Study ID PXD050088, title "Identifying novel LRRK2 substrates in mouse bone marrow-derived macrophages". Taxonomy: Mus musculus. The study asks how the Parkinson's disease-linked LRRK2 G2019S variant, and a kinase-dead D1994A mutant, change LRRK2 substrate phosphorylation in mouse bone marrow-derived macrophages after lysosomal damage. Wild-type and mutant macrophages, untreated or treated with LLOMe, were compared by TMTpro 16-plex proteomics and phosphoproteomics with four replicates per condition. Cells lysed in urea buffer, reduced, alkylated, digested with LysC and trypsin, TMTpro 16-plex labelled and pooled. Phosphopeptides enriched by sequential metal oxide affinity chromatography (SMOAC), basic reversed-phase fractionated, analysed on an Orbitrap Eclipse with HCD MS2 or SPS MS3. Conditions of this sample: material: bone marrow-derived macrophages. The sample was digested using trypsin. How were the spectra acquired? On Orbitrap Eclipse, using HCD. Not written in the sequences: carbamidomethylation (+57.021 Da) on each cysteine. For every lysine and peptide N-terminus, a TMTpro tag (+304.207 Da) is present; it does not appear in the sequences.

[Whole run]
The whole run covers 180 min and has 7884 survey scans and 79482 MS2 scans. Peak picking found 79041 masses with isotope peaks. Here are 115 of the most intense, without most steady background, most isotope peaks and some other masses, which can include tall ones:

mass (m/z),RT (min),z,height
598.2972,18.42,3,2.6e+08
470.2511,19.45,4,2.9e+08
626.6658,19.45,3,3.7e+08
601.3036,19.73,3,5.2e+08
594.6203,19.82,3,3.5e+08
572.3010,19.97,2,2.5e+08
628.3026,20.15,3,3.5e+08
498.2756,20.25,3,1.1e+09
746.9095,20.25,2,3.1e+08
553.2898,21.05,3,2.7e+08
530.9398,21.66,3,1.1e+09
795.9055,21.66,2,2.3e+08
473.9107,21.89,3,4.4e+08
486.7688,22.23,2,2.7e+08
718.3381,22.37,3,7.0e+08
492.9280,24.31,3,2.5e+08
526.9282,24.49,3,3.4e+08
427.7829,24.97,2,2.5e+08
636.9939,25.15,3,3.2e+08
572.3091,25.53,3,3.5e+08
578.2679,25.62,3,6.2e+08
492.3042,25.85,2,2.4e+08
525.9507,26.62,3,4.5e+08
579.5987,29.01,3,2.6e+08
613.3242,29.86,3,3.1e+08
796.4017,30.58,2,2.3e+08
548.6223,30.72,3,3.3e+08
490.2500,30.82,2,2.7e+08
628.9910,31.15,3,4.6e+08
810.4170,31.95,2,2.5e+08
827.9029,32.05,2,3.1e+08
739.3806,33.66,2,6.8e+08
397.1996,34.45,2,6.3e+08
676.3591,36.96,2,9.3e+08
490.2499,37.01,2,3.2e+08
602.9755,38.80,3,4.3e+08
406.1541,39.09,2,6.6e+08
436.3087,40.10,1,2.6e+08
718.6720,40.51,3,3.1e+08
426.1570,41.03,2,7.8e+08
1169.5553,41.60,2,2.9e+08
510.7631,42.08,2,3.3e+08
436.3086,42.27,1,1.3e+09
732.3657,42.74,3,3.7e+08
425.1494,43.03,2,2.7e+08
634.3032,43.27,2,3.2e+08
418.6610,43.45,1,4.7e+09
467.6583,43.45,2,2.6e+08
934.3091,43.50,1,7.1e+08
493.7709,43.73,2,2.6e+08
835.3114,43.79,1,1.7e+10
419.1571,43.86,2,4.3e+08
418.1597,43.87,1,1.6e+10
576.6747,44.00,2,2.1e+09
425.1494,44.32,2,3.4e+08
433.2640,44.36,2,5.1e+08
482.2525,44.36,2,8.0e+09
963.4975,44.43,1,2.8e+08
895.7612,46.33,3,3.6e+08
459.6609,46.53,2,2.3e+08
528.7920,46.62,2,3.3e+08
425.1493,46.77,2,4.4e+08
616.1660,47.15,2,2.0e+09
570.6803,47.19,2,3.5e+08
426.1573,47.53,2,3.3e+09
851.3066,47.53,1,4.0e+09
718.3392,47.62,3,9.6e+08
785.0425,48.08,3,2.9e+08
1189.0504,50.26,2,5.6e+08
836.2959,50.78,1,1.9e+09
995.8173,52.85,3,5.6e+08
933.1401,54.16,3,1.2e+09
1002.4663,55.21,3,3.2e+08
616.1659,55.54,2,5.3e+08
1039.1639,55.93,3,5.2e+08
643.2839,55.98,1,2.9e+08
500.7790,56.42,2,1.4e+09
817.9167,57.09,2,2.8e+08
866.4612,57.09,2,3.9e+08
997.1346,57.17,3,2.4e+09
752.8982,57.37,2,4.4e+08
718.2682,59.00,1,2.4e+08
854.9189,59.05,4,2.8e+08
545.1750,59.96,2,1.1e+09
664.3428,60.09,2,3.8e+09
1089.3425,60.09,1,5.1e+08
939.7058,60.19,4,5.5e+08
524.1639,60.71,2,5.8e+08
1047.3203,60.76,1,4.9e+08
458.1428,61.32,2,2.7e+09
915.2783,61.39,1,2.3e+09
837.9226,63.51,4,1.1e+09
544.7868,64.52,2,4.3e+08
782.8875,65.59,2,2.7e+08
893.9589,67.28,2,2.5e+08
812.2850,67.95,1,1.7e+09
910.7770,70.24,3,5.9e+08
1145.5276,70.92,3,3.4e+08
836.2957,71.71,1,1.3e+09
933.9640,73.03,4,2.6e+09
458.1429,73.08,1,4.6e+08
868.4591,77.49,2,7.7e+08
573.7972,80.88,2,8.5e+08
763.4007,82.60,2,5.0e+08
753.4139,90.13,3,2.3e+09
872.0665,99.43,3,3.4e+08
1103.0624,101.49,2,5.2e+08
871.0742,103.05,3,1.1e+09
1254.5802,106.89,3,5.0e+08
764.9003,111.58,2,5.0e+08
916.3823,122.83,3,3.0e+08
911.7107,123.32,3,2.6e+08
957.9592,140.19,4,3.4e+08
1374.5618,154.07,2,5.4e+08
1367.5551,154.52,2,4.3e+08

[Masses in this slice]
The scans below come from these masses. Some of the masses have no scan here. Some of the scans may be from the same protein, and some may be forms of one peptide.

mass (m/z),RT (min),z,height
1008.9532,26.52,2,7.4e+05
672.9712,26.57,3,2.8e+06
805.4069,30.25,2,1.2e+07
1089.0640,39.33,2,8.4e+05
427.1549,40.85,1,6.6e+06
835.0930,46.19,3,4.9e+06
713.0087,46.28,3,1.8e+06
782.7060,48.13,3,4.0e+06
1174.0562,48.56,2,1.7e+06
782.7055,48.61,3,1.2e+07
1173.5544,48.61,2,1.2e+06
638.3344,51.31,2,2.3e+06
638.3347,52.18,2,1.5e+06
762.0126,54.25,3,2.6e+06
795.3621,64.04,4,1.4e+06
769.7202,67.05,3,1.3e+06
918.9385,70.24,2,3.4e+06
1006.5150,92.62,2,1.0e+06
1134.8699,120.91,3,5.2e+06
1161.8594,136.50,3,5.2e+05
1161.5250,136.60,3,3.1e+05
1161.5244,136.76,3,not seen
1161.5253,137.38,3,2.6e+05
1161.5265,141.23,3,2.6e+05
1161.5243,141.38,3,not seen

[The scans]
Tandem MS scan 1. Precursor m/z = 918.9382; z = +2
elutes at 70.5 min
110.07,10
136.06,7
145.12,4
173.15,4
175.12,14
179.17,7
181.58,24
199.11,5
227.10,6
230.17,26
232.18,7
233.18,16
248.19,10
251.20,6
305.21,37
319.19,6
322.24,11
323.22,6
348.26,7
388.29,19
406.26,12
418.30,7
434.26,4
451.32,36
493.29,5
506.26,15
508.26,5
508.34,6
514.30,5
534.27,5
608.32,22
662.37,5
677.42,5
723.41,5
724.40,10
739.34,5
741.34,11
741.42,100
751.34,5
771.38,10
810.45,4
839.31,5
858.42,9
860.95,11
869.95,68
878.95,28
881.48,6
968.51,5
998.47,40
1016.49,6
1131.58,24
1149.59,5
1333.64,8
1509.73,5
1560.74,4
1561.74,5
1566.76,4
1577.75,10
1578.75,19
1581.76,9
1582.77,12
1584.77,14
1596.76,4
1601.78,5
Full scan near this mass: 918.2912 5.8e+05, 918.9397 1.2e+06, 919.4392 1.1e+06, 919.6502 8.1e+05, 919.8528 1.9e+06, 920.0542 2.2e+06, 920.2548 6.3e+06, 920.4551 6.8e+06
What each peak is:
- 175.12: y1
- 199.11: int(PT)
- 305.21: tag ion
- 406.26: b1
- 493.29: b2
- 608.32: b3
- 723.41: y7-H2O
- 724.40: y7-NH3
- 741.42: y7
- 771.38: b4
- 810.45: y8-H3PO4
- 858.42: b5
- 869.95: parent-H3PO4++
- 881.48: y9-H3PO4
- 968.51: y10-H3PO4
- 998.47: b7-H3PO4
- 1131.58: y11-H3PO4
- 1333.64: y13-H3PO4
Proposed peptides:
1. TSDYSAS(+79.97)PPTLASR [0.98]

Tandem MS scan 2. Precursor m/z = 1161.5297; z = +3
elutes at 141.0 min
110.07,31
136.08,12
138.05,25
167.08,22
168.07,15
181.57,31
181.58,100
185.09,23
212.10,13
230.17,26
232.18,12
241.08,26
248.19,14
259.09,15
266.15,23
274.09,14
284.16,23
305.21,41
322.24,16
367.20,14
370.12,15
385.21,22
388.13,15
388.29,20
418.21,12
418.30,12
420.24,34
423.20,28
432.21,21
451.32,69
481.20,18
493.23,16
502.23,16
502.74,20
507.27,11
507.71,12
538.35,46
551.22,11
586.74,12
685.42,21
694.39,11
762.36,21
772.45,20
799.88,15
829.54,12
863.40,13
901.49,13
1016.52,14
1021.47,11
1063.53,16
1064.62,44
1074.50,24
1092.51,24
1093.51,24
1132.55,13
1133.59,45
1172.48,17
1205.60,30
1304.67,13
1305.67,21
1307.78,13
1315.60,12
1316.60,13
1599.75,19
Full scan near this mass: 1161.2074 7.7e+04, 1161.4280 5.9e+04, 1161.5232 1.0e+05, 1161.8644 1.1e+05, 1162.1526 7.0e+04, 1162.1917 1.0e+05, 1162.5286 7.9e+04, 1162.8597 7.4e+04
What each peak is:
- 266.15: int(VPS-H2O)
- 284.16: int(VPS)
- 305.21: tag ion
- 385.21: int(PSVT)
- 420.24: b1
- 451.32: y1
- 507.27: b2
- 538.35: y2
- 685.42: y3
- 762.36: b5-H3PO4
- 772.45: y4
- 799.88: y12-H3PO4++
- 863.40: b6-H3PO4
- 901.49: y5
- 1016.52: y6
- 1021.47: b8-H3PO4
- 1092.51: b9-H3PO4
- 1093.51: b9-H3PO4 13C
- 1172.48: b9-H2O
- 1205.60: b10-H3PO4
- 1304.67: b11-H3PO4
- 1315.60: y9-H3PO4
- 1316.60: y9-H3PO4 13C
Proposed peptides:
1. DSAS(+79.97)DTASAIVPSVTPSVDS(+79.97)DDESFSK [0.65]
2. DSAS(+79.97)DTASAIVPSVTPS(+79.97)VDSDDESFSK [0.10]
3. DSASDT(+79.97)ASAIVPSVTPSVDS(+79.97)DDESFSK [0.10]

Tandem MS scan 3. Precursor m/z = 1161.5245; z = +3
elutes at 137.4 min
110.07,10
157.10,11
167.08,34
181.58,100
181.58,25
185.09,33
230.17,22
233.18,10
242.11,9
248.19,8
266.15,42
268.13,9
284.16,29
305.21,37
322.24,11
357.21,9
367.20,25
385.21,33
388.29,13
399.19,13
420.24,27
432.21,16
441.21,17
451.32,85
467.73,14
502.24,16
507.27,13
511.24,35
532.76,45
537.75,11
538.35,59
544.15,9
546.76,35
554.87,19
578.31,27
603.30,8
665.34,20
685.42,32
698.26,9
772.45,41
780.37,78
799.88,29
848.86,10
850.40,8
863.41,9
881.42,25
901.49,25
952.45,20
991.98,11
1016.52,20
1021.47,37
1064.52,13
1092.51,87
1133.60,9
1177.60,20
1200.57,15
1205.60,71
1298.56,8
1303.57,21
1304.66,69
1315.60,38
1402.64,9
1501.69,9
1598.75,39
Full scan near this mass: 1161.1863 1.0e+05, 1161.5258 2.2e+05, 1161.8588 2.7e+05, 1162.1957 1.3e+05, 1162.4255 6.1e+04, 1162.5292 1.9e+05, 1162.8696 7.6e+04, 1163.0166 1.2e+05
What each peak is:
- 157.10: int(PS-CO)
- 167.08: int(PS-H2O)
- 185.09: int(PS)
- 266.15: int(VPS-H2O)
- 284.16: int(VPS)
- 305.21: tag ion
- 385.21: int(PSVT)
- 399.19: int(PSVD)
- 420.24: b1
- 451.32: y1
- 507.27: b2
- 538.35: y2
- 578.31: b3
- 665.34: b4
- 685.42: y3
- 772.45: y4
- 780.37: b5
- 799.88: y12-H3PO4++
- 848.86: y12++
- 850.40: y13-H3PO4++
- 863.41: b6-H2O
- 881.42: b6
- 901.49: y5
- 952.45: b7
- 991.98: y16-H3PO4++
- 1016.52: y6
- 1021.47: b8-H3PO4
- 1092.51: b9-H3PO4
- 1200.57: y8-H3PO4
- 1205.60: b10-H3PO4
- 1303.57: b10
- 1304.66: b11-H3PO4
- 1315.60: y9-H3PO4
- 1402.64: b11
- 1501.69: y11-H3PO4
- 1598.75: y12-H3PO4
Proposed peptides:
1. DSASDTAS(+79.97)AIVPSVTPSVDS(+79.97)DDESFSK [0.99]

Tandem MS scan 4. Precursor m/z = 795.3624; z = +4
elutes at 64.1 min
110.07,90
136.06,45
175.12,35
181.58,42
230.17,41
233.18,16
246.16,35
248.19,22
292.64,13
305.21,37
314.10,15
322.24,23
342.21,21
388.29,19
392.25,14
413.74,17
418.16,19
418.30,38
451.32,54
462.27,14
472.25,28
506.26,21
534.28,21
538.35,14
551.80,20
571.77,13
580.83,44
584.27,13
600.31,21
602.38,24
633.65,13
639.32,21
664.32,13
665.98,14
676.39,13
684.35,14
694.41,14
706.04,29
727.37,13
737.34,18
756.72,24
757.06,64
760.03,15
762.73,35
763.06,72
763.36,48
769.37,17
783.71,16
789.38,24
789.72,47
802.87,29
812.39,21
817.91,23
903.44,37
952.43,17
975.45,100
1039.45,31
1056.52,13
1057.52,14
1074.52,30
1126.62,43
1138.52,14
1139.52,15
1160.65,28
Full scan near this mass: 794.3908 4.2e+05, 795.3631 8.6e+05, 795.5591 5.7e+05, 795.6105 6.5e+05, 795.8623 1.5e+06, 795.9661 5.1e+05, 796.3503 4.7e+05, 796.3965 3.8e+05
What each peak is:
- 110.07: immonium H
- 175.12: y1
- 246.16: y2
- 305.21: tag ion
- 472.25: y4
- 534.28: b2
- 600.31: y5
- 812.39: y7-CH4SO
- 817.91: b12-H3PO4++
- 903.44: b14-H3PO4++
- 952.43: b14++
- 975.45: y8-CH4SO
- 1039.45: y8
- 1074.52: y9-CH4SO
- 1138.52: y9
- 1139.52: y19++
Proposed peptides:
1. NDSLS(+79.97)RSTVCIN(+0.98)GNHVYM(+15.99)EQPEAR [0.60]
2. NDSLS(+79.97)RSTVCINGN(+0.98)HVYM(+15.99)EQPEAR [0.05]

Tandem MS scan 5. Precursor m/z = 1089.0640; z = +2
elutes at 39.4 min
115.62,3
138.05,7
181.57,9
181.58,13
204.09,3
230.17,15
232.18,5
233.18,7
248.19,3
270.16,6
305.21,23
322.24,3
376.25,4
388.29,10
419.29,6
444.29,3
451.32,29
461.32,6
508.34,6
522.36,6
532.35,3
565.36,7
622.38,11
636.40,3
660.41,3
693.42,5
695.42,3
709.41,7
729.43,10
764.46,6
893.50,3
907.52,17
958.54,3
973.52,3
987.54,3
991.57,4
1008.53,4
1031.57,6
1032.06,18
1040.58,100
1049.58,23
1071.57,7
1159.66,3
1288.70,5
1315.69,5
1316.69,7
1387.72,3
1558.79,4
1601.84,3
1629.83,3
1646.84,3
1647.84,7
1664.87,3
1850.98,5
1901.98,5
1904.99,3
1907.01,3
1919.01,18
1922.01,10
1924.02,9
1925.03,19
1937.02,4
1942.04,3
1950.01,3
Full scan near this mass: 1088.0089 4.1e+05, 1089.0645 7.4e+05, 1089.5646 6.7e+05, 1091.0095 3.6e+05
What each peak is:
- 305.21: tag ion
- 451.32: y1
- 461.32: b1
- 522.36: y2
- 532.35: b2
- 636.40: y3
- 660.41: b4
- 693.42: y4
- 729.43: b5-H3PO4
- 764.46: y5
- 893.50: y6
- 1315.69: b10-H3PO4
- 1316.69: b10-H3PO4 13C
Proposed peptides:
1. RAAGS(+79.97)QESLEAGNAK [0.60]
2. RAAGSQES(+79.97)LEAGNAK [0.30]

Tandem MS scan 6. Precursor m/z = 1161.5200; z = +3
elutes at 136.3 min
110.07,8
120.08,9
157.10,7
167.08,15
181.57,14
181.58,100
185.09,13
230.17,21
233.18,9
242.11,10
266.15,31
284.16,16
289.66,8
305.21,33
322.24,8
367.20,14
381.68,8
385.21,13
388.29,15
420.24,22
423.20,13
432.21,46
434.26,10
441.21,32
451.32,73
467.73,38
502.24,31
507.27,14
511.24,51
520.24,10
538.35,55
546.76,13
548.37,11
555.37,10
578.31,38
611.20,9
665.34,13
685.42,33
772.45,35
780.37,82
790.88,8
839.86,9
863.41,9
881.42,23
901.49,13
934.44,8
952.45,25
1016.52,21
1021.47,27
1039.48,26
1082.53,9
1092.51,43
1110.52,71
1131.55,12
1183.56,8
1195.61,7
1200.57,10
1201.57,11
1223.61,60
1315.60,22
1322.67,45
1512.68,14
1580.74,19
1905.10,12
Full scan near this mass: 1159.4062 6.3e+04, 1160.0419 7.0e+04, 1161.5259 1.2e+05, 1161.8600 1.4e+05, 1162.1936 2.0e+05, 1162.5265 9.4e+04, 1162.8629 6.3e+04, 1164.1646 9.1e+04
Same precursor as scan 3. A modification may sit on another residue here, which would move the fragments between the two sites. Recurring here: that scan's b6, b7, y1, y2, y3, y4, y5 and y6.
What each peak is:
- 120.08: immonium F
- 157.10: int(PS-CO)
- 167.08: int(PS-H2O)
- 185.09: int(PS)
- 266.15: int(VPS-H2O)
- 284.16: int(VPS)
- 305.21: tag ion
- 385.21: int(PSVT)
- 420.24: b1
- 451.32: y1
- 507.27: b2
- 538.35: y2
- 578.31: b3
- 665.34: b4
- 685.42: y3
- 772.45: y4
- 780.37: b5
- 839.86: y12-H3PO4++
- 863.41: b6-H2O
- 881.42: b6
- 901.49: y5
- 934.44: b7-H2O
- 952.45: b7
- 1016.52: y6
- 1021.47: b8-H2O
- 1039.48: b8
- 1082.53: a9
- 1092.51: b9-H2O
- 1110.52: b9
- 1131.55: y7
- 1195.61: a10
- 1200.57: y8-H3PO4
- 1201.57: y8-H3PO4 13C
- 1223.61: b10
- 1315.60: y9-H3PO4
- 1322.67: b11
Proposed peptides:
1. DSASDTASAIVPSVTPS(+79.97)VDS(+79.97)DDESFSK [0.65]
2. DSASDTASAIVPSVT(+79.97)PSVDS(+79.97)DDESFSK [0.25]
3. DSASDTASAIVPS(+79.97)VTPSVDS(+79.97)DDESFSK [0.10]

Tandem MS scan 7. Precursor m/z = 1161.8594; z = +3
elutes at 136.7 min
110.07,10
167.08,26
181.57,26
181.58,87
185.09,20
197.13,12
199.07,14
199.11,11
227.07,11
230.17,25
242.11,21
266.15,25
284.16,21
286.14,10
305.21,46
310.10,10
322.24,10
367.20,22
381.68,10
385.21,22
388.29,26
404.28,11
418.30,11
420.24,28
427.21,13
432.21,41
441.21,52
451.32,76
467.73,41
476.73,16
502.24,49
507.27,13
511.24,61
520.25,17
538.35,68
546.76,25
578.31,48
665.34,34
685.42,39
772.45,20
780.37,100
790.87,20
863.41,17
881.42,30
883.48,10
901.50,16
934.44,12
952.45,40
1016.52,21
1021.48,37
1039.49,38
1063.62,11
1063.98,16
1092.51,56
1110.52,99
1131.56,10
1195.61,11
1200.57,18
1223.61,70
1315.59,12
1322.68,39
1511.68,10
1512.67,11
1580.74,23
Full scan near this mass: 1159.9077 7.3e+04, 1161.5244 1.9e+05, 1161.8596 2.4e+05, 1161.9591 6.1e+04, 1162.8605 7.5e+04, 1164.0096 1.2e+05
What each peak is:
- 167.08: int(PS-H2O)
- 185.09: int(PS)
- 197.13: int(VP)
- 266.15: int(VPS-H2O)
- 284.16: int(VPS)
- 305.21: tag ion
- 420.24: b1
- 451.32: y1
- 507.27: b2
- 538.35: y2
- 578.31: b3
- 665.34: b4
- 685.42: y3
- 772.45: y4
- 780.37: b5
- 863.41: b6-H2O
- 881.42: b6
- 883.48: y5-H2O
- 901.50: y5
- 934.44: b7-H2O
- 952.45: b7
- 1016.52: y6
- 1021.48: b8-H2O
- 1039.49: b8
- 1092.51: b9-H2O
- 1110.52: b9
- 1131.56: y7
- 1195.61: a10
- 1200.57: y8-H3PO4
- 1223.61: b10
- 1315.59: y9-H3PO4
- 1322.68: b11
Proposed peptides:
1. DSASDTASAIVPSVT(+79.97)PSVDS(+79.97)DDESFSK isolated at M+1 [0.60]
2. DSASDTASAIVPSVTPS(+79.97)VDS(+79.97)DDESFSK isolated at M+1 [0.20]
3. DSASDTASAIVPS(+79.97)VTPSVDS(+79.97)DDESFSK isolated at M+1 [0.20]

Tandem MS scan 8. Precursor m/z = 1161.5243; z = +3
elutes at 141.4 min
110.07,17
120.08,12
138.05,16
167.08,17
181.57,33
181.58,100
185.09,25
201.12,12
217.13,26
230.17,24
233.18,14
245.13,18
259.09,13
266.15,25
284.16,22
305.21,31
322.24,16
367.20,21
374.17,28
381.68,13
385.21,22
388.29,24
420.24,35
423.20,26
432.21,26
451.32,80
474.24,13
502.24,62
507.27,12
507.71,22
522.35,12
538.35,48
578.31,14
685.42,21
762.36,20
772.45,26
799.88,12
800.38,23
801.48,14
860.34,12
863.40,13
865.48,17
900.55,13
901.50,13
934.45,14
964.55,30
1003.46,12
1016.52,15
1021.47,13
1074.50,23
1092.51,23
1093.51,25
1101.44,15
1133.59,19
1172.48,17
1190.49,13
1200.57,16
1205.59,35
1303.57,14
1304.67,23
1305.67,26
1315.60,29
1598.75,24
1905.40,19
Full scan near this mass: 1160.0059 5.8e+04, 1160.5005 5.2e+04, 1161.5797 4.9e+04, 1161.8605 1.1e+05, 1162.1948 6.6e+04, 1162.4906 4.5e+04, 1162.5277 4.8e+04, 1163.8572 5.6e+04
Same precursor as scan 3, but 4 min later. A modification may sit on another residue here, which would move the fragments between the two sites. Shared peaks include scan 3's b3, b10, y1, y2, y3, y4, y5 and y6.
What each peak is:
- 120.08: immonium F
- 167.08: int(PS-H2O)
- 185.09: int(PS)
- 201.12: int(VT)
- 266.15: int(VPS-H2O)
- 284.16: int(VPS)
- 305.21: tag ion
- 385.21: int(PSVT)
- 420.24: b1
- 451.32: y1
- 507.27: b2
- 538.35: y2
- 578.31: b3
- 685.42: y3
- 762.36: b5-H3PO4
- 772.45: y4
- 799.88: y12-H3PO4++
- 800.38: y12-H3PO4++ 13C
- 860.34: b5
- 863.40: b6-H3PO4
- 901.50: y5
- 934.45: b7-H3PO4
- 1016.52: y6
- 1021.47: b8-H3PO4
- 1092.51: b9-H3PO4
- 1093.51: b9-H3PO4 13C
- 1101.44: b8-H2O
- 1172.48: b9-H2O
- 1190.49: b9
- 1200.57: y8-H3PO4
- 1205.59: b10-H3PO4
- 1303.57: b10
- 1304.67: b11-H3PO4
- 1305.67: b11-H3PO4 13C
- 1315.60: y9-H3PO4
- 1598.75: y12-H3PO4
Proposed peptides:
1. DSAS(+79.97)DTASAIVPSVTPSVDS(+79.97)DDESFSK [0.95]

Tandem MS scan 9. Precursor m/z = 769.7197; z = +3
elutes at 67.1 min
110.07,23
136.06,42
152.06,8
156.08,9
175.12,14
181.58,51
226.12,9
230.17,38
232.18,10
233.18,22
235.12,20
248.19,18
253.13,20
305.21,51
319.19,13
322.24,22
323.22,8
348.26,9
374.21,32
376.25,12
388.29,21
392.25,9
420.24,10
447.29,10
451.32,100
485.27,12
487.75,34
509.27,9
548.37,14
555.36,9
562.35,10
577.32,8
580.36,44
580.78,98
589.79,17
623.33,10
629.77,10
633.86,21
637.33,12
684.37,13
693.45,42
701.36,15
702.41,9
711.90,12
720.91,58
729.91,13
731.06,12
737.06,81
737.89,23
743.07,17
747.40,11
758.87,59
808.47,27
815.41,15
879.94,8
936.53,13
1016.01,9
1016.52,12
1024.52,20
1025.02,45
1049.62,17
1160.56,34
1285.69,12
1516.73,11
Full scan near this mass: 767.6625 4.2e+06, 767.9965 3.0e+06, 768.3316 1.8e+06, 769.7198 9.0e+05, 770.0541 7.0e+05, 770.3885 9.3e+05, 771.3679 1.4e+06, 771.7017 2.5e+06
What each peak is:
- 305.21: tag ion
- 374.21: b5++
- 451.32: y1
- 487.75: b8-H3PO4++
- 562.35: y2-H2O
- 580.36: y2
- 580.78: b10-H3PO4++
- 629.77: b10++
- 637.33: b11-H3PO4++
- 693.45: y3
- 701.36: b12-H3PO4++
- 737.06: parent-H3PO4+++
- 747.40: b5
- 758.87: b13-H3PO4++
- 808.47: y4
- 815.41: b14-H3PO4++
- 879.94: b15-H3PO4++
- 936.53: y5
- 1049.62: y6
- 1160.56: b10-H3PO4
- 1516.73: b13-H3PO4
Proposed peptides:
1. GGRGDTGS(+79.97)ADIQDLEK [0.70]
2. GGRGDT(+79.97)GSADIQDLEK [0.30]

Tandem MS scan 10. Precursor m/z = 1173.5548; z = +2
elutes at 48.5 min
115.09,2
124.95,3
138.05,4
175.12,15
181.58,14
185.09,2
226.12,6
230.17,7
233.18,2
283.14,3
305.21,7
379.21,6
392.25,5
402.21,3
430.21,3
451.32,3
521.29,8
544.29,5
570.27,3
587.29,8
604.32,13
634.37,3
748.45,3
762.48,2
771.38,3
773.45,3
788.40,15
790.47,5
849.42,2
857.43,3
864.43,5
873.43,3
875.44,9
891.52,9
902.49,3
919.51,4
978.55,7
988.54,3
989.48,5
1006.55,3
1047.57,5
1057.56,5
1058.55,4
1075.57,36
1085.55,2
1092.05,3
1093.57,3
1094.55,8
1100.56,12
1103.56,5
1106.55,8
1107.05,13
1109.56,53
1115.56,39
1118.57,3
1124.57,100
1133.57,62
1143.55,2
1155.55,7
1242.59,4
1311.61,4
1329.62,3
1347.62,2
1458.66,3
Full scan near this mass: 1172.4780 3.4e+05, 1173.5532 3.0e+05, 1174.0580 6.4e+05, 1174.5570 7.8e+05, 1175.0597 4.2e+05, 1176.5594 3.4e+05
What each peak is:
- 175.12: y1
- 185.09: int(SP)
- 226.12: int(PQ)
- 283.14: int(PQG)
- 305.21: tag ion
- 379.21: y3
- 392.25: b1
- 430.21: int(PQGF)
- 521.29: b2
- 587.29: y5-NH3
- 604.32: y5
- 634.37: b3
- 762.48: a4
- 771.38: y7-NH3
- 773.45: b4-NH3
- 788.40: y7
- 790.47: b4
- 857.43: y8-H2O
- 864.43: y16-H3PO4++
- 875.44: y8
- 891.52: a5
- 902.49: b5-NH3
- 919.51: b5
- 978.55: a6
- 988.54: b6-H2O
- 989.48: y9
- 1006.55: b6
- 1075.57: b7-H2O
- 1093.57: b7
- 1124.57: parent-H3PO4++
- 1155.55: y11-H3PO4
- 1242.59: y12-H3PO4
- 1329.62: y13-H3PO4
- 1458.66: y14-H3PO4
Proposed peptides:
1. SEIRESSPS(+79.97)NSPSPQGFR [0.90]
2. SEIRESSPSNS(+79.97)PSPQGFR [0.05]

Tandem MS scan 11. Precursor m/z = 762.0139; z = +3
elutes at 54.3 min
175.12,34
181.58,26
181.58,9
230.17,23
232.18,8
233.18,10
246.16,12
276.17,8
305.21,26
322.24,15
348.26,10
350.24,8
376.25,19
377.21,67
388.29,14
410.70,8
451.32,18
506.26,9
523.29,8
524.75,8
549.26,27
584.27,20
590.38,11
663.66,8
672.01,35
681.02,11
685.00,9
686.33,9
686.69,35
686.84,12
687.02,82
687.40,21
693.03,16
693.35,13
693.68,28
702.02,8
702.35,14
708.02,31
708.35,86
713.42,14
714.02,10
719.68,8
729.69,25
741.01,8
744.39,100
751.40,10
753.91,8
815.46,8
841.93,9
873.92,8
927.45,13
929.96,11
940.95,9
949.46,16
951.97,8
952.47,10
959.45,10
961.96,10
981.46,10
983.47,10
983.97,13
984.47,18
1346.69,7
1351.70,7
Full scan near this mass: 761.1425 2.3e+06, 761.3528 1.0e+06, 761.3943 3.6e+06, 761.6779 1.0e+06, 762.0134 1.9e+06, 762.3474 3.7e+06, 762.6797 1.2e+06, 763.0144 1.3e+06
What each peak is:
- 175.12: y1
- 276.17: y2
- 305.21: tag ion
- 348.26: a1
- 376.25: b1
- 377.21: y3
- 410.70: y7++
- 523.29: b2
- 549.26: y5
- 687.40: b4-CH4SO
- 751.40: b4
- 815.46: b5-CH4SO
Proposed peptides:
1. AM(+15.99)LDQLM(+15.99)GTS(+79.97)RDGDTTR [0.75]
2. AM(+15.99)LDQLM(+15.99)GT(+79.97)SRDGDTTR [0.25]

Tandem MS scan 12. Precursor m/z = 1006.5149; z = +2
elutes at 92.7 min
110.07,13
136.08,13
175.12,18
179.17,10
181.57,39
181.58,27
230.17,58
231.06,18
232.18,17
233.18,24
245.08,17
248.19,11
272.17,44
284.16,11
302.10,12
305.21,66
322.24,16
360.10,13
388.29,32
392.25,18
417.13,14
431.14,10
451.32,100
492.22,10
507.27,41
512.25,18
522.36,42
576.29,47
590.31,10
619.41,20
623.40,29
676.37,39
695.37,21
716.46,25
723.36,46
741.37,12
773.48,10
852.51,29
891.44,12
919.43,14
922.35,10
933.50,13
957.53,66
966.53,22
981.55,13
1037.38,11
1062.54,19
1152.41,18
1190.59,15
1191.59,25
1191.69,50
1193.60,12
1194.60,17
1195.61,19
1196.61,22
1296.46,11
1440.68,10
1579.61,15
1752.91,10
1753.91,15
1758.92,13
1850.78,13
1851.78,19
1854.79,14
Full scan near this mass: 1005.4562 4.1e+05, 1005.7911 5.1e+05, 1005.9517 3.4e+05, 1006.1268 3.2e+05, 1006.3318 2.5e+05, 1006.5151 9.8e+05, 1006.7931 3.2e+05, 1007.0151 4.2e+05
What each peak is:
- 305.21: tag ion
- 392.25: b1
- 451.32: y1
- 507.27: b2
- 522.36: y2
- 576.29: b3-H3PO4
- 623.40: y3
- 723.36: b4-H3PO4
- 852.51: y5
- 933.50: b6-H3PO4
- 957.53: parent-H3PO4++
- 981.55: y6
- 1062.54: b7-H3PO4
- 1191.69: y8
Proposed peptides:
1. SDS(+79.97)FPLETQTAK [0.99]

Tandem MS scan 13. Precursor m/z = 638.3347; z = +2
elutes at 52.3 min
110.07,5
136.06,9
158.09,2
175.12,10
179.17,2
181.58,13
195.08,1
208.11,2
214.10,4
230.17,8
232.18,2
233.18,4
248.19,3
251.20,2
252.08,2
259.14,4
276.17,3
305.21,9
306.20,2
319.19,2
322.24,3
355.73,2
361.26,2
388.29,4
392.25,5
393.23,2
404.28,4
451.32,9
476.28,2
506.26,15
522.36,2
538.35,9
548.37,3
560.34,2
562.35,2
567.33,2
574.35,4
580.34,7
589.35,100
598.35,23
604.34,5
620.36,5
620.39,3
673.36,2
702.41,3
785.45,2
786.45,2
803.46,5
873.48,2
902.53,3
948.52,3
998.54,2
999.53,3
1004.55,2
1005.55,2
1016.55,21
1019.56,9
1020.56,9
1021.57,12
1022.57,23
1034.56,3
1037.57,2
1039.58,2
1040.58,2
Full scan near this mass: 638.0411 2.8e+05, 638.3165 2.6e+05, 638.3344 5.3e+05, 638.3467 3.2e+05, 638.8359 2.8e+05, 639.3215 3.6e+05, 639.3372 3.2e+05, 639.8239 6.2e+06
What each peak is:
- 158.09: y1-NH3
- 175.12: y1
- 259.14: y2-NH3
- 276.17: y2
- 305.21: tag ion
- 392.25: b1
- 476.28: y4
- 574.35: b3-H3PO4
- 589.35: parent-H3PO4++
- 604.34: y6
- 673.36: y7-H3PO4
- 702.41: b5-H3PO4
- 786.45: y8-H3PO4
- 803.46: b6-H3PO4
- 902.53: b7-H3PO4
Proposed peptides:
1. SLS(+79.97)GATVTR [0.99]

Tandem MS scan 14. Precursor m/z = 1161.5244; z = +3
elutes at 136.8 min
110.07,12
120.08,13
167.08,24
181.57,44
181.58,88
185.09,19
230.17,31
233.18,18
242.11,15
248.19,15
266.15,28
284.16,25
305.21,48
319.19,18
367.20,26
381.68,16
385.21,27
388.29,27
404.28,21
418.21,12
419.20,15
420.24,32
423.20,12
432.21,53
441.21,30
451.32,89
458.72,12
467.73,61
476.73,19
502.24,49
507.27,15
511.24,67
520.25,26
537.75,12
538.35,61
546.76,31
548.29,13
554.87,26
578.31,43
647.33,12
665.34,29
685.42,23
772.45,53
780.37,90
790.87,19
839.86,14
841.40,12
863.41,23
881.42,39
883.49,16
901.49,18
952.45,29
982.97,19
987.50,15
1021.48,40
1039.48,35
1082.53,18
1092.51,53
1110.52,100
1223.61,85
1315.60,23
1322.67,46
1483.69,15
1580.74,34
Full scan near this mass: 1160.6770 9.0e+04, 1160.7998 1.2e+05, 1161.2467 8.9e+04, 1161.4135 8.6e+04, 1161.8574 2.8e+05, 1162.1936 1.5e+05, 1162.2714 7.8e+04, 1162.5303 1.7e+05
Same precursor as scan 3. A modification may sit on another residue here, which would move the fragments between the two sites. Recurring here: that scan's b5, b6, b7, y1, y2, y3, y4 and y5.
What each peak is:
- 120.08: immonium F
- 167.08: int(PS-H2O)
- 185.09: int(PS)
- 266.15: int(VPS-H2O)
- 284.16: int(VPS)
- 305.21: tag ion
- 385.21: int(PSVT)
- 420.24: b1
- 451.32: y1
- 507.27: b2
- 538.35: y2
- 578.31: b3
- 647.33: b4-H2O
- 665.34: b4
- 685.42: y3
- 772.45: y4
- 780.37: b5
- 839.86: y12-H3PO4++
- 863.41: b6-H2O
- 881.42: b6
- 883.49: y5-H2O
- 901.49: y5
- 952.45: b7
- 1021.48: b8-H2O
- 1039.48: b8
- 1082.53: a9
- 1092.51: b9-H2O
- 1110.52: b9
- 1223.61: b10
- 1315.60: y9-H3PO4
- 1322.67: b11
Proposed peptides:
1. DSASDTASAIVPSVTPS(+79.97)VDS(+79.97)DDESFSK [0.55]
2. DSASDTASAIVPSVT(+79.97)PSVDS(+79.97)DDESFSK [0.25]
3. DSASDTASAIVPS(+79.97)VTPSVDS(+79.97)DDESFSK [0.10]

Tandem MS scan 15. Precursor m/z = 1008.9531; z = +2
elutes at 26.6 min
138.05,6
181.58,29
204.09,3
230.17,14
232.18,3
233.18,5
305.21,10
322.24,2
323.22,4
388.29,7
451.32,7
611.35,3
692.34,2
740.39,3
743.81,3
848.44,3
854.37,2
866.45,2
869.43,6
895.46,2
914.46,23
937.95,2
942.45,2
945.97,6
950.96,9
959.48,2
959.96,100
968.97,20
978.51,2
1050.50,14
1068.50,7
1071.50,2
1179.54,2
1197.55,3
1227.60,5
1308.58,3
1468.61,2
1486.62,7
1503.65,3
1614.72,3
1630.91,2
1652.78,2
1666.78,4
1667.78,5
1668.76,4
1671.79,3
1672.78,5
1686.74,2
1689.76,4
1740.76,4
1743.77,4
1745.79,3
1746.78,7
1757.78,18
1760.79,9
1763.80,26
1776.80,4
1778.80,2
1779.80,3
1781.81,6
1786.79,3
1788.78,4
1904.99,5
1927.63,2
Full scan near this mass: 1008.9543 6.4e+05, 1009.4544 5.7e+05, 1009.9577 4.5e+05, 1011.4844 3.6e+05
What each peak is:
- 305.21: tag ion
- 451.32: y1
- 611.35: y2
- 692.34: b4-H3PO4
- 740.39: y3
- 848.44: b5-H3PO4
- 869.43: y4
- 959.96: parent-H3PO4++
- 1050.50: b7-H3PO4
- 1179.54: b8-H3PO4
- 1227.60: y7
- 1308.58: b9-H3PO4
- 1468.61: b10-H3PO4
Proposed peptides:
1. GTCS(+79.97)RSDEECK [0.60]
2. GT(+79.97)CSRSDEECK [0.25]
3. GTCSRS(+79.97)DEECK [0.10]

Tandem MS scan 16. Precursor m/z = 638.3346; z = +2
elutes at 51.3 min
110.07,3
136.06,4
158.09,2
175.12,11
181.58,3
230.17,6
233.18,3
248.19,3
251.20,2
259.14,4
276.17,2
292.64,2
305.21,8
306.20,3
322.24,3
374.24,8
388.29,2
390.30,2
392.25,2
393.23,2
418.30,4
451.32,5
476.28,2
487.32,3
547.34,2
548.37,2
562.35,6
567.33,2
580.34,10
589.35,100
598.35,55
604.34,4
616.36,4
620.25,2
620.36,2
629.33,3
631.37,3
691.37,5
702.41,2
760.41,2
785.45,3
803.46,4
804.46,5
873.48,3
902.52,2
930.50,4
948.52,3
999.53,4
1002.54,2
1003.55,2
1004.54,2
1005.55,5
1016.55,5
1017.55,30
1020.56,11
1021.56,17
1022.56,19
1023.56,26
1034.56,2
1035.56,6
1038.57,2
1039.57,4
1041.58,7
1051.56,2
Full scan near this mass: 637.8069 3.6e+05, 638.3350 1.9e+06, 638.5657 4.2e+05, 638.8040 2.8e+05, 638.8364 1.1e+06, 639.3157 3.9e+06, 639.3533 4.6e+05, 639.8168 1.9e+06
The same precursor as scan 13. A modification may sit on another residue here, which would move the fragments between the two sites. Shared peaks include scan 13's y1, y2, y4 and y6.
What each peak is:
- 158.09: y1-NH3
- 175.12: y1
- 259.14: y2-NH3
- 276.17: y2
- 305.21: tag ion
- 476.28: y4
- 487.32: b2-H3PO4
- 589.35: parent-H3PO4++
- 604.34: y6
- 629.33: parent-H2O++
- 631.37: b4-H3PO4
- 691.37: y7
- 702.41: b5-H3PO4
- 803.46: b6-H3PO4
- 804.46: y8
- 902.52: b7-H3PO4
Proposed peptides:
1. S(+79.97)LSGATVTR [0.99]

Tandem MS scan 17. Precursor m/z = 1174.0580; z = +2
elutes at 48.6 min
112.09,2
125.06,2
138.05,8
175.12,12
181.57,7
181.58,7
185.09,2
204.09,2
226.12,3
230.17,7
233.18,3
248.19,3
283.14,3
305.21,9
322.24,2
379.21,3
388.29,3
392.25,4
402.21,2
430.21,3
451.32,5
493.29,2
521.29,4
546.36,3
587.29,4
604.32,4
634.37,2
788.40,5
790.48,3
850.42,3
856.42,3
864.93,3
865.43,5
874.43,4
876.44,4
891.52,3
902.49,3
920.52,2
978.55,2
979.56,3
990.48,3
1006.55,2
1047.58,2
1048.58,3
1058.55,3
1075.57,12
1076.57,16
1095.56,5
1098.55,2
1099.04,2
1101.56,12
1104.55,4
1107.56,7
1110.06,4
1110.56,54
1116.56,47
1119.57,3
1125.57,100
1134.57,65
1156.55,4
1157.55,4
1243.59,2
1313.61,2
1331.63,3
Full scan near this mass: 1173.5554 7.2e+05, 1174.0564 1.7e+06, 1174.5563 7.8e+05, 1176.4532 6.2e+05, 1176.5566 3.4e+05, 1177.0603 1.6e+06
What each peak is:
- 112.09: immonium R-NH3
- 175.12: y1
- 305.21: tag ion
- 379.21: y3
- 392.25: b1
- 493.29: a2
- 521.29: b2
- 587.29: y5-NH3
- 604.32: y5
- 634.37: b3
- 788.40: y7
- 790.48: b4
- 902.49: b5-NH3
- 978.55: a6
- 979.56: a6 13C
- 1006.55: b6
- 1075.57: b7-H2O
- 1076.57: b7-H2O 13C
Proposed peptides:
1. SEIRESSPSNS(+79.97)PSPQGFR isolated at M+1 [0.55]
2. SEIRESS(+79.97)PSNSPSPQGFR isolated at M+1 [0.20]
3. SEIRESSPS(+79.97)NSPSPQGFR isolated at M+1 [0.15]

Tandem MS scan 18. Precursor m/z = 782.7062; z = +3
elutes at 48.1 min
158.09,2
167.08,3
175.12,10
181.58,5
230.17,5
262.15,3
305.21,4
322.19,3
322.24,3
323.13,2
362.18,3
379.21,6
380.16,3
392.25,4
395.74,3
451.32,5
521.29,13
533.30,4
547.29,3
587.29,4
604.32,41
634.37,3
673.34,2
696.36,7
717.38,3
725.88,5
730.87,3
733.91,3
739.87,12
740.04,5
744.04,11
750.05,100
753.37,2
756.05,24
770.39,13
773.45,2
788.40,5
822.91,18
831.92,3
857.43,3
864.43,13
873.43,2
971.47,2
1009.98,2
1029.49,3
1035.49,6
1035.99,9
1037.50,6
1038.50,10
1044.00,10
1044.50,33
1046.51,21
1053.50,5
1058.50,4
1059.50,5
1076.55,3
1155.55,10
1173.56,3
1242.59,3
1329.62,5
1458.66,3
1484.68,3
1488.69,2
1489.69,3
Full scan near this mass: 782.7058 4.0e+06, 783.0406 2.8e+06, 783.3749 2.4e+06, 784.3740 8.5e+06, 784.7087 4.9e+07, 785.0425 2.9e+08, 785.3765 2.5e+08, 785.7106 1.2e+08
The same neutral mass as scan 10, at another charge and at about the same time. A modification may sit on another residue here, which would move the fragments between the two sites. Shared peaks include that scan's b1, b2, b3, y1, y3 and y5.
What each peak is:
- 158.09: y1-NH3
- 175.12: y1
- 305.21: tag ion
- 322.19: y2
- 362.18: y3-NH3
- 379.21: y3
- 392.25: b1
- 395.74: b4++
- 521.29: b2
- 547.29: b7++
- 587.29: y5-NH3
- 604.32: y5
- 634.37: b3
- 673.34: y6-H3PO4
- 696.36: b10++
- 730.87: b11-H2O++
- 739.87: b11++
- 750.05: parent-H3PO4+++
- 770.39: y7-H3PO4
- 773.45: b4-NH3
- 788.40: b12++
- 822.91: b13-H3PO4++
- 857.43: y8-H3PO4
- 864.43: y16-H3PO4++
- 971.47: y9-H3PO4
- 1058.50: y10-H3PO4
- 1059.50: y10-H3PO4 13C
- 1076.55: b7-NH3
- 1155.55: y11-H3PO4
- 1242.59: y12-H3PO4
- 1329.62: y13-H3PO4
- 1458.66: y14-H3PO4
Proposed peptides:
1. SEIRESSPSNSPS(+79.97)PQGFR [0.90]
2. SEIRESSPSNS(+79.97)PSPQGFR [0.05]

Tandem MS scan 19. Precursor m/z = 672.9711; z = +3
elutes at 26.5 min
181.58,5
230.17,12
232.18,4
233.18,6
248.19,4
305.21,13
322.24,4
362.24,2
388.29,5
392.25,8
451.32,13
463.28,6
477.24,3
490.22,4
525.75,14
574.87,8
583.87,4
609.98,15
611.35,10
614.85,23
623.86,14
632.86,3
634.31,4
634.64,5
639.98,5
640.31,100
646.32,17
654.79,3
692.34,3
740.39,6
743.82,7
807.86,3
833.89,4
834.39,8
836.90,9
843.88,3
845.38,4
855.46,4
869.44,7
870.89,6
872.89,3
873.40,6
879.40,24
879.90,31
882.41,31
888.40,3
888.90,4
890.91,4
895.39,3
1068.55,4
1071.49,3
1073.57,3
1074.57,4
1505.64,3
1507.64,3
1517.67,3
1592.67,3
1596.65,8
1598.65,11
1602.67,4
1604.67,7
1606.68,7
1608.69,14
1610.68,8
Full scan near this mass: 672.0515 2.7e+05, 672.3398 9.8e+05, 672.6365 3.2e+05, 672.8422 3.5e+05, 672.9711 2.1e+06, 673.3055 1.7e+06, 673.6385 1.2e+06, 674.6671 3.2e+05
What each peak is:
- 305.21: tag ion
- 362.24: b1
- 451.32: y1
- 463.28: b2
- 525.75: b7-H3PO4++
- 611.35: y2
- 640.31: parent-H3PO4+++
- 654.79: b9-H3PO4++
- 692.34: b4-H3PO4
- 740.39: y3
- 869.44: y4
- 1071.49: y6
Proposed peptides:
1. GTCS(+79.97)RSDEECK [0.85]
2. GTCSRS(+79.97)DEECK [0.10]

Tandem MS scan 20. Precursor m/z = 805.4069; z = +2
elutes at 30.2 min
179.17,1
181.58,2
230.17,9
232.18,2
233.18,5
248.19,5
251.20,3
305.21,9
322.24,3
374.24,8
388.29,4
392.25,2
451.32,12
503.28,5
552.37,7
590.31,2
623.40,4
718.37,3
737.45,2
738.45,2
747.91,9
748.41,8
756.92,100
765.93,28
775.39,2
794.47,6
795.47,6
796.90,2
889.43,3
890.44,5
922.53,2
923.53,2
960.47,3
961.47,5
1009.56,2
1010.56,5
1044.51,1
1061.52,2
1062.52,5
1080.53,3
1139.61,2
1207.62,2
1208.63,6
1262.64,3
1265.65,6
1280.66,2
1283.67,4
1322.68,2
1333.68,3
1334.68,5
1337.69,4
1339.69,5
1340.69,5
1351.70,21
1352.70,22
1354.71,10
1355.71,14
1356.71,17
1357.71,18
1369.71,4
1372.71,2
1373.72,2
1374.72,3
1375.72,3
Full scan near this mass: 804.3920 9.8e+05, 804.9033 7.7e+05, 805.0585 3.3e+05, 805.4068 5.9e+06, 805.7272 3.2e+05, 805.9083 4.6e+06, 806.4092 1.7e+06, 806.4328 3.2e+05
What each peak is:
- 305.21: tag ion
- 451.32: y1
- 503.28: b2-H3PO4
- 552.37: y2
- 590.31: b3-H3PO4
- 623.40: y3
- 718.37: b4-H3PO4
- 737.45: y4
- 775.39: b5-H3PO4
- 794.47: y5
- 796.90: parent-NH3++
- 889.43: b6-H3PO4
- 922.53: y6
- 960.47: b7-H3PO4
- 1009.56: y7
- 1061.52: b8-H3PO4
Proposed peptides:
1. S(+79.97)ESQGNATK [0.80]
2. SES(+79.97)QGNATK [0.10]

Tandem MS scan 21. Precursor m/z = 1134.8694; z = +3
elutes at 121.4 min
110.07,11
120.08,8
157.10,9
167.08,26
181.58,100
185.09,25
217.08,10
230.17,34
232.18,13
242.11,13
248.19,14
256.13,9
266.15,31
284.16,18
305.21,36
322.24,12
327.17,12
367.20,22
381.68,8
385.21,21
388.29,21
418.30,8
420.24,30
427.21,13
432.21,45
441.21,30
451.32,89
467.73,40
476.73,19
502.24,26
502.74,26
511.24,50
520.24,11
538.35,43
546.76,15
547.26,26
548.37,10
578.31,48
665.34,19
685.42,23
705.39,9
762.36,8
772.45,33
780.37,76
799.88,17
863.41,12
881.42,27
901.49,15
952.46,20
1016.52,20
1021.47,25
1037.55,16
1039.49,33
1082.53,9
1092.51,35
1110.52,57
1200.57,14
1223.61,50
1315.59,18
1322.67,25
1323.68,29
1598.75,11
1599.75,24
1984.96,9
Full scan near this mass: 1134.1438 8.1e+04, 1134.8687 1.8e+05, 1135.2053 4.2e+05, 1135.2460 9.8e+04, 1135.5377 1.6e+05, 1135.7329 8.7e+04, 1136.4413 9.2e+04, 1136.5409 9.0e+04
Relative to scan 8, this peptide measures about 79.96 Da lighter. The peaks in common include scan 8's b1, b3, y1, y2, y3, y4, y5 and y6. Shifted by that mass: scan 8's b5 to 780.37, b9 to 1110.52, b10 to 1223.61.
What each peak is:
- 120.08: immonium F
- 157.10: int(PS-CO)
- 167.08: int(PS-H2O)
- 185.09: int(PS)
- 217.08: int(DT)
- 266.15: int(VPS-H2O)
- 284.16: int(VPS)
- 305.21: tag ion
- 385.21: int(PSVT)
- 420.24: b1
- 451.32: y1
- 538.35: y2
- 578.31: b3
- 665.34: b4
- 685.42: y3
- 762.36: b5-H2O
- 772.45: y4
- 780.37: b5
- 799.88: y12-H3PO4++
- 863.41: b6-H2O
- 881.42: b6
- 901.49: y5
- 952.46: b7
- 1016.52: y6
- 1021.47: b8-H2O
- 1039.49: b8
- 1082.53: a9
- 1092.51: b9-H2O
- 1110.52: b9
- 1200.57: y8-H3PO4
- 1223.61: b10
- 1315.59: y9-H3PO4
- 1322.67: b11
- 1323.68: b11 13C
- 1598.75: y12-H3PO4
Proposed peptides:
1. DSASDTASAIVPSVTPSVDS(+79.97)DDESFSK [0.98]

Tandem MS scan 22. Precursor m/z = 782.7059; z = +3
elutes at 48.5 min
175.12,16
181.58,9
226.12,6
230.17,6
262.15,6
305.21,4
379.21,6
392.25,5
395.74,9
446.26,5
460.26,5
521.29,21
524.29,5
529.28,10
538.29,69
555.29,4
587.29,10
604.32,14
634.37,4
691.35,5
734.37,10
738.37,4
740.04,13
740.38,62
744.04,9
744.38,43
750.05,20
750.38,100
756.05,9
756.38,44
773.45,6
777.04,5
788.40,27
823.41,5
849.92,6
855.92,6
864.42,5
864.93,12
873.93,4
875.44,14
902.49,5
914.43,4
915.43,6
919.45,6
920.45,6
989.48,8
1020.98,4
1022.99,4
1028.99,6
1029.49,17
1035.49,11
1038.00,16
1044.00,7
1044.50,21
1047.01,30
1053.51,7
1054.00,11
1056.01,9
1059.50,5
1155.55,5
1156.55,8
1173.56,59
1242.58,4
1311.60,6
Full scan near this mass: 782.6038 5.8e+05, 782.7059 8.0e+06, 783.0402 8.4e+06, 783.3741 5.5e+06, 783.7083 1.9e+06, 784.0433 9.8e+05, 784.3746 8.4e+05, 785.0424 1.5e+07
Same neutral mass as scan 10, at another charge and at about the same time. A modification may sit on another residue here, which would move the fragments between the two sites. The peaks in common include scan 10's b2, b3, y1, y3, y5, y7, y8 and y9.
What each peak is:
- 175.12: y1
- 305.21: tag ion
- 379.21: y3
- 392.25: b1
- 395.74: b4++
- 460.26: b5++
- 521.29: b2
- 538.29: b7-H3PO4++
- 604.32: y5
- 634.37: b3
- 691.35: y6
- 750.05: parent-H3PO4+++
- 773.45: b4-NH3
- 777.04: parent-NH3+++
- 788.40: y7
- 864.42: y16-H3PO4++
- 875.44: y8
- 902.49: b5-NH3
- 989.48: y9
- 1242.58: y12-H3PO4
Proposed peptides:
1. SEIRESS(+79.97)PSNSPSPQGFR [0.95]

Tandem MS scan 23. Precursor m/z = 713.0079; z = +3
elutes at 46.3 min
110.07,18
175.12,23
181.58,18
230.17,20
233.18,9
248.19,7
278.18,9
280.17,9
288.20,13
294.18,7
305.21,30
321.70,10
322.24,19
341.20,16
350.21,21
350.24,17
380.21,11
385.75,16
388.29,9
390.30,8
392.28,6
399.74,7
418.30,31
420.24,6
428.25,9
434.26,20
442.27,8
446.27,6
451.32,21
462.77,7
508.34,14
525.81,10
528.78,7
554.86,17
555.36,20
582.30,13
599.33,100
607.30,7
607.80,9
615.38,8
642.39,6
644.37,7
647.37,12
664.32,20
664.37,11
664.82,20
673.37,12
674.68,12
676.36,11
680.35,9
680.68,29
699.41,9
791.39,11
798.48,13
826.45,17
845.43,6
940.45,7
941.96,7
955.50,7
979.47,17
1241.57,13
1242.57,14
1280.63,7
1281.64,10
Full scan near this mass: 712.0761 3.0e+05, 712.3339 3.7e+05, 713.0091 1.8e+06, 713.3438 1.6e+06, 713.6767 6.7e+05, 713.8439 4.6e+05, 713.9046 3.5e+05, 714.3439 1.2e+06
What each peak is:
- 110.07: immonium H
- 175.12: y1
- 278.18: b2++
- 305.21: tag ion
- 321.70: b3++
- 341.20: b4-H2O++
- 350.21: b4++
- 390.30: a1
- 399.74: b5++
- 418.30: b1
- 428.25: b6++
- 462.77: b7-H3PO4++
- 555.36: b2
- 582.30: y5-NH3
- 599.33: y5
- 607.30: b9-H3PO4++
- 607.80: b9-H3PO4++ 13C
- 642.39: b3
- 664.32: b10-H3PO4++
- 664.82: b10-H3PO4++ 13C
- 680.35: parent-H3PO4+++
- 699.41: b4
- 798.48: b5
- 826.45: y7
- 955.50: y8
- 1241.57: y11-H3PO4
- 1242.57: y11-H3PO4 13C
Proposed peptides:
1. IHSGVGS(+79.97)CENIPAQQR [0.99]

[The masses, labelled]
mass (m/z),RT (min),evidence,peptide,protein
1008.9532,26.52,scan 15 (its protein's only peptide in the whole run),GTCS(+79.97)RSDEECK (site uncertain),Mbnl2 (rests on one peptide)
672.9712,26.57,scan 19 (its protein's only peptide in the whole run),GTCS(+79.97)RSDEECK (site uncertain),Mbnl2 (rests on one peptide)
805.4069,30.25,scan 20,S(+79.97)ESQGNATK (site uncertain),Pds5a
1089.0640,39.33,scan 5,RAAGS(+79.97)QESLEAGNAK (site uncertain),Pds5a
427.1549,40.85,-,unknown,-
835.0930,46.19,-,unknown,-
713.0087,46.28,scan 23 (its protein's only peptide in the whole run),IHSGVGS(+79.97)CENIPAQQR,Ksr2 (rests on one peptide)
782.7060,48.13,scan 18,SEIRESSPSNSPS(+79.97)PQGFR (site uncertain),Rab11fip1
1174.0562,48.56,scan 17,SEIRESSPSNS(+79.97)PSPQGFR isolated at M+1 (site uncertain),Rab11fip1
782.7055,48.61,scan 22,SEIRESS(+79.97)PSNSPSPQGFR,Rab11fip1
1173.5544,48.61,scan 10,SEIRESSPS(+79.97)NSPSPQGFR (site uncertain),Rab11fip1
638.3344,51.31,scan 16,S(+79.97)LSGATVTR,Pik3c2a
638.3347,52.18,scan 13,SLS(+79.97)GATVTR,Pik3c2a
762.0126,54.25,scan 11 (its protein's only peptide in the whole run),AM(+15.99)LDQLM(+15.99)GTS(+79.97)RDGDTTR (site uncertain),Luc7l2 (rests on one peptide)
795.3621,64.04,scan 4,NDSLS(+79.97)RSTVCIN(+0.98)GNHVYM(+15.99)EQPEAR (uncertain),"Rab11fip1, if the peptide is right"
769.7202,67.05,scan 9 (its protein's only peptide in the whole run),GGRGDTGS(+79.97)ADIQDLEK (site uncertain),Srprb (rests on one peptide)
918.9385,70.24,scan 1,TSDYSAS(+79.97)PPTLASR,Crybg3
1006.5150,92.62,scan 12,SDS(+79.97)FPLETQTAK,Crybg3
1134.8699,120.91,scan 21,DSASDTASAIVPSVTPSVDS(+79.97)DDESFSK,Rab11fip1
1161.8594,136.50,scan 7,DSASDTASAIVPSVT(+79.97)PSVDS(+79.97)DDESFSK isolated at M+1 (site uncertain),Rab11fip1
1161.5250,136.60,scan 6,DSASDTASAIVPSVTPS(+79.97)VDS(+79.97)DDESFSK (site uncertain),Rab11fip1
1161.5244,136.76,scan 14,DSASDTASAIVPSVTPS(+79.97)VDS(+79.97)DDESFSK (site uncertain),Rab11fip1
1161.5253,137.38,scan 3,DSASDTAS(+79.97)AIVPSVTPSVDS(+79.97)DDESFSK,Rab11fip1
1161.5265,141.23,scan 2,DSAS(+79.97)DTASAIVPSVTPSVDS(+79.97)DDESFSK (site uncertain),Rab11fip1
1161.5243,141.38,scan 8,DSAS(+79.97)DTASAIVPSVTPSVDS(+79.97)DDESFSK,Rab11fip1

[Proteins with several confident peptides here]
- Scans 1 and 12: 2 peptides of Beta-gamma crystallin domain containing 3 (Crybg3, A0A338P6N4). These scans cover residues 643-656 and 788-799 of its 2952 residues.
- Scans 2, 3, 6, 7, 8, 10, 14, 17, 18, 21 and 22: 2 peptides of Rab11 family-interacting protein 1 (Rab11fip1, E9Q8L9). These scans cover residues 185-211 and 334-351 of its 1166 residues. Scan 4 may belong here too.
- Scans 5 and 20: 2 peptides of Sister chromatid cohesion protein PDS5 homolog A (Pds5a, Q6A026). These scans cover residues 1274-1282 and 1296-1310 of its 1332 residues.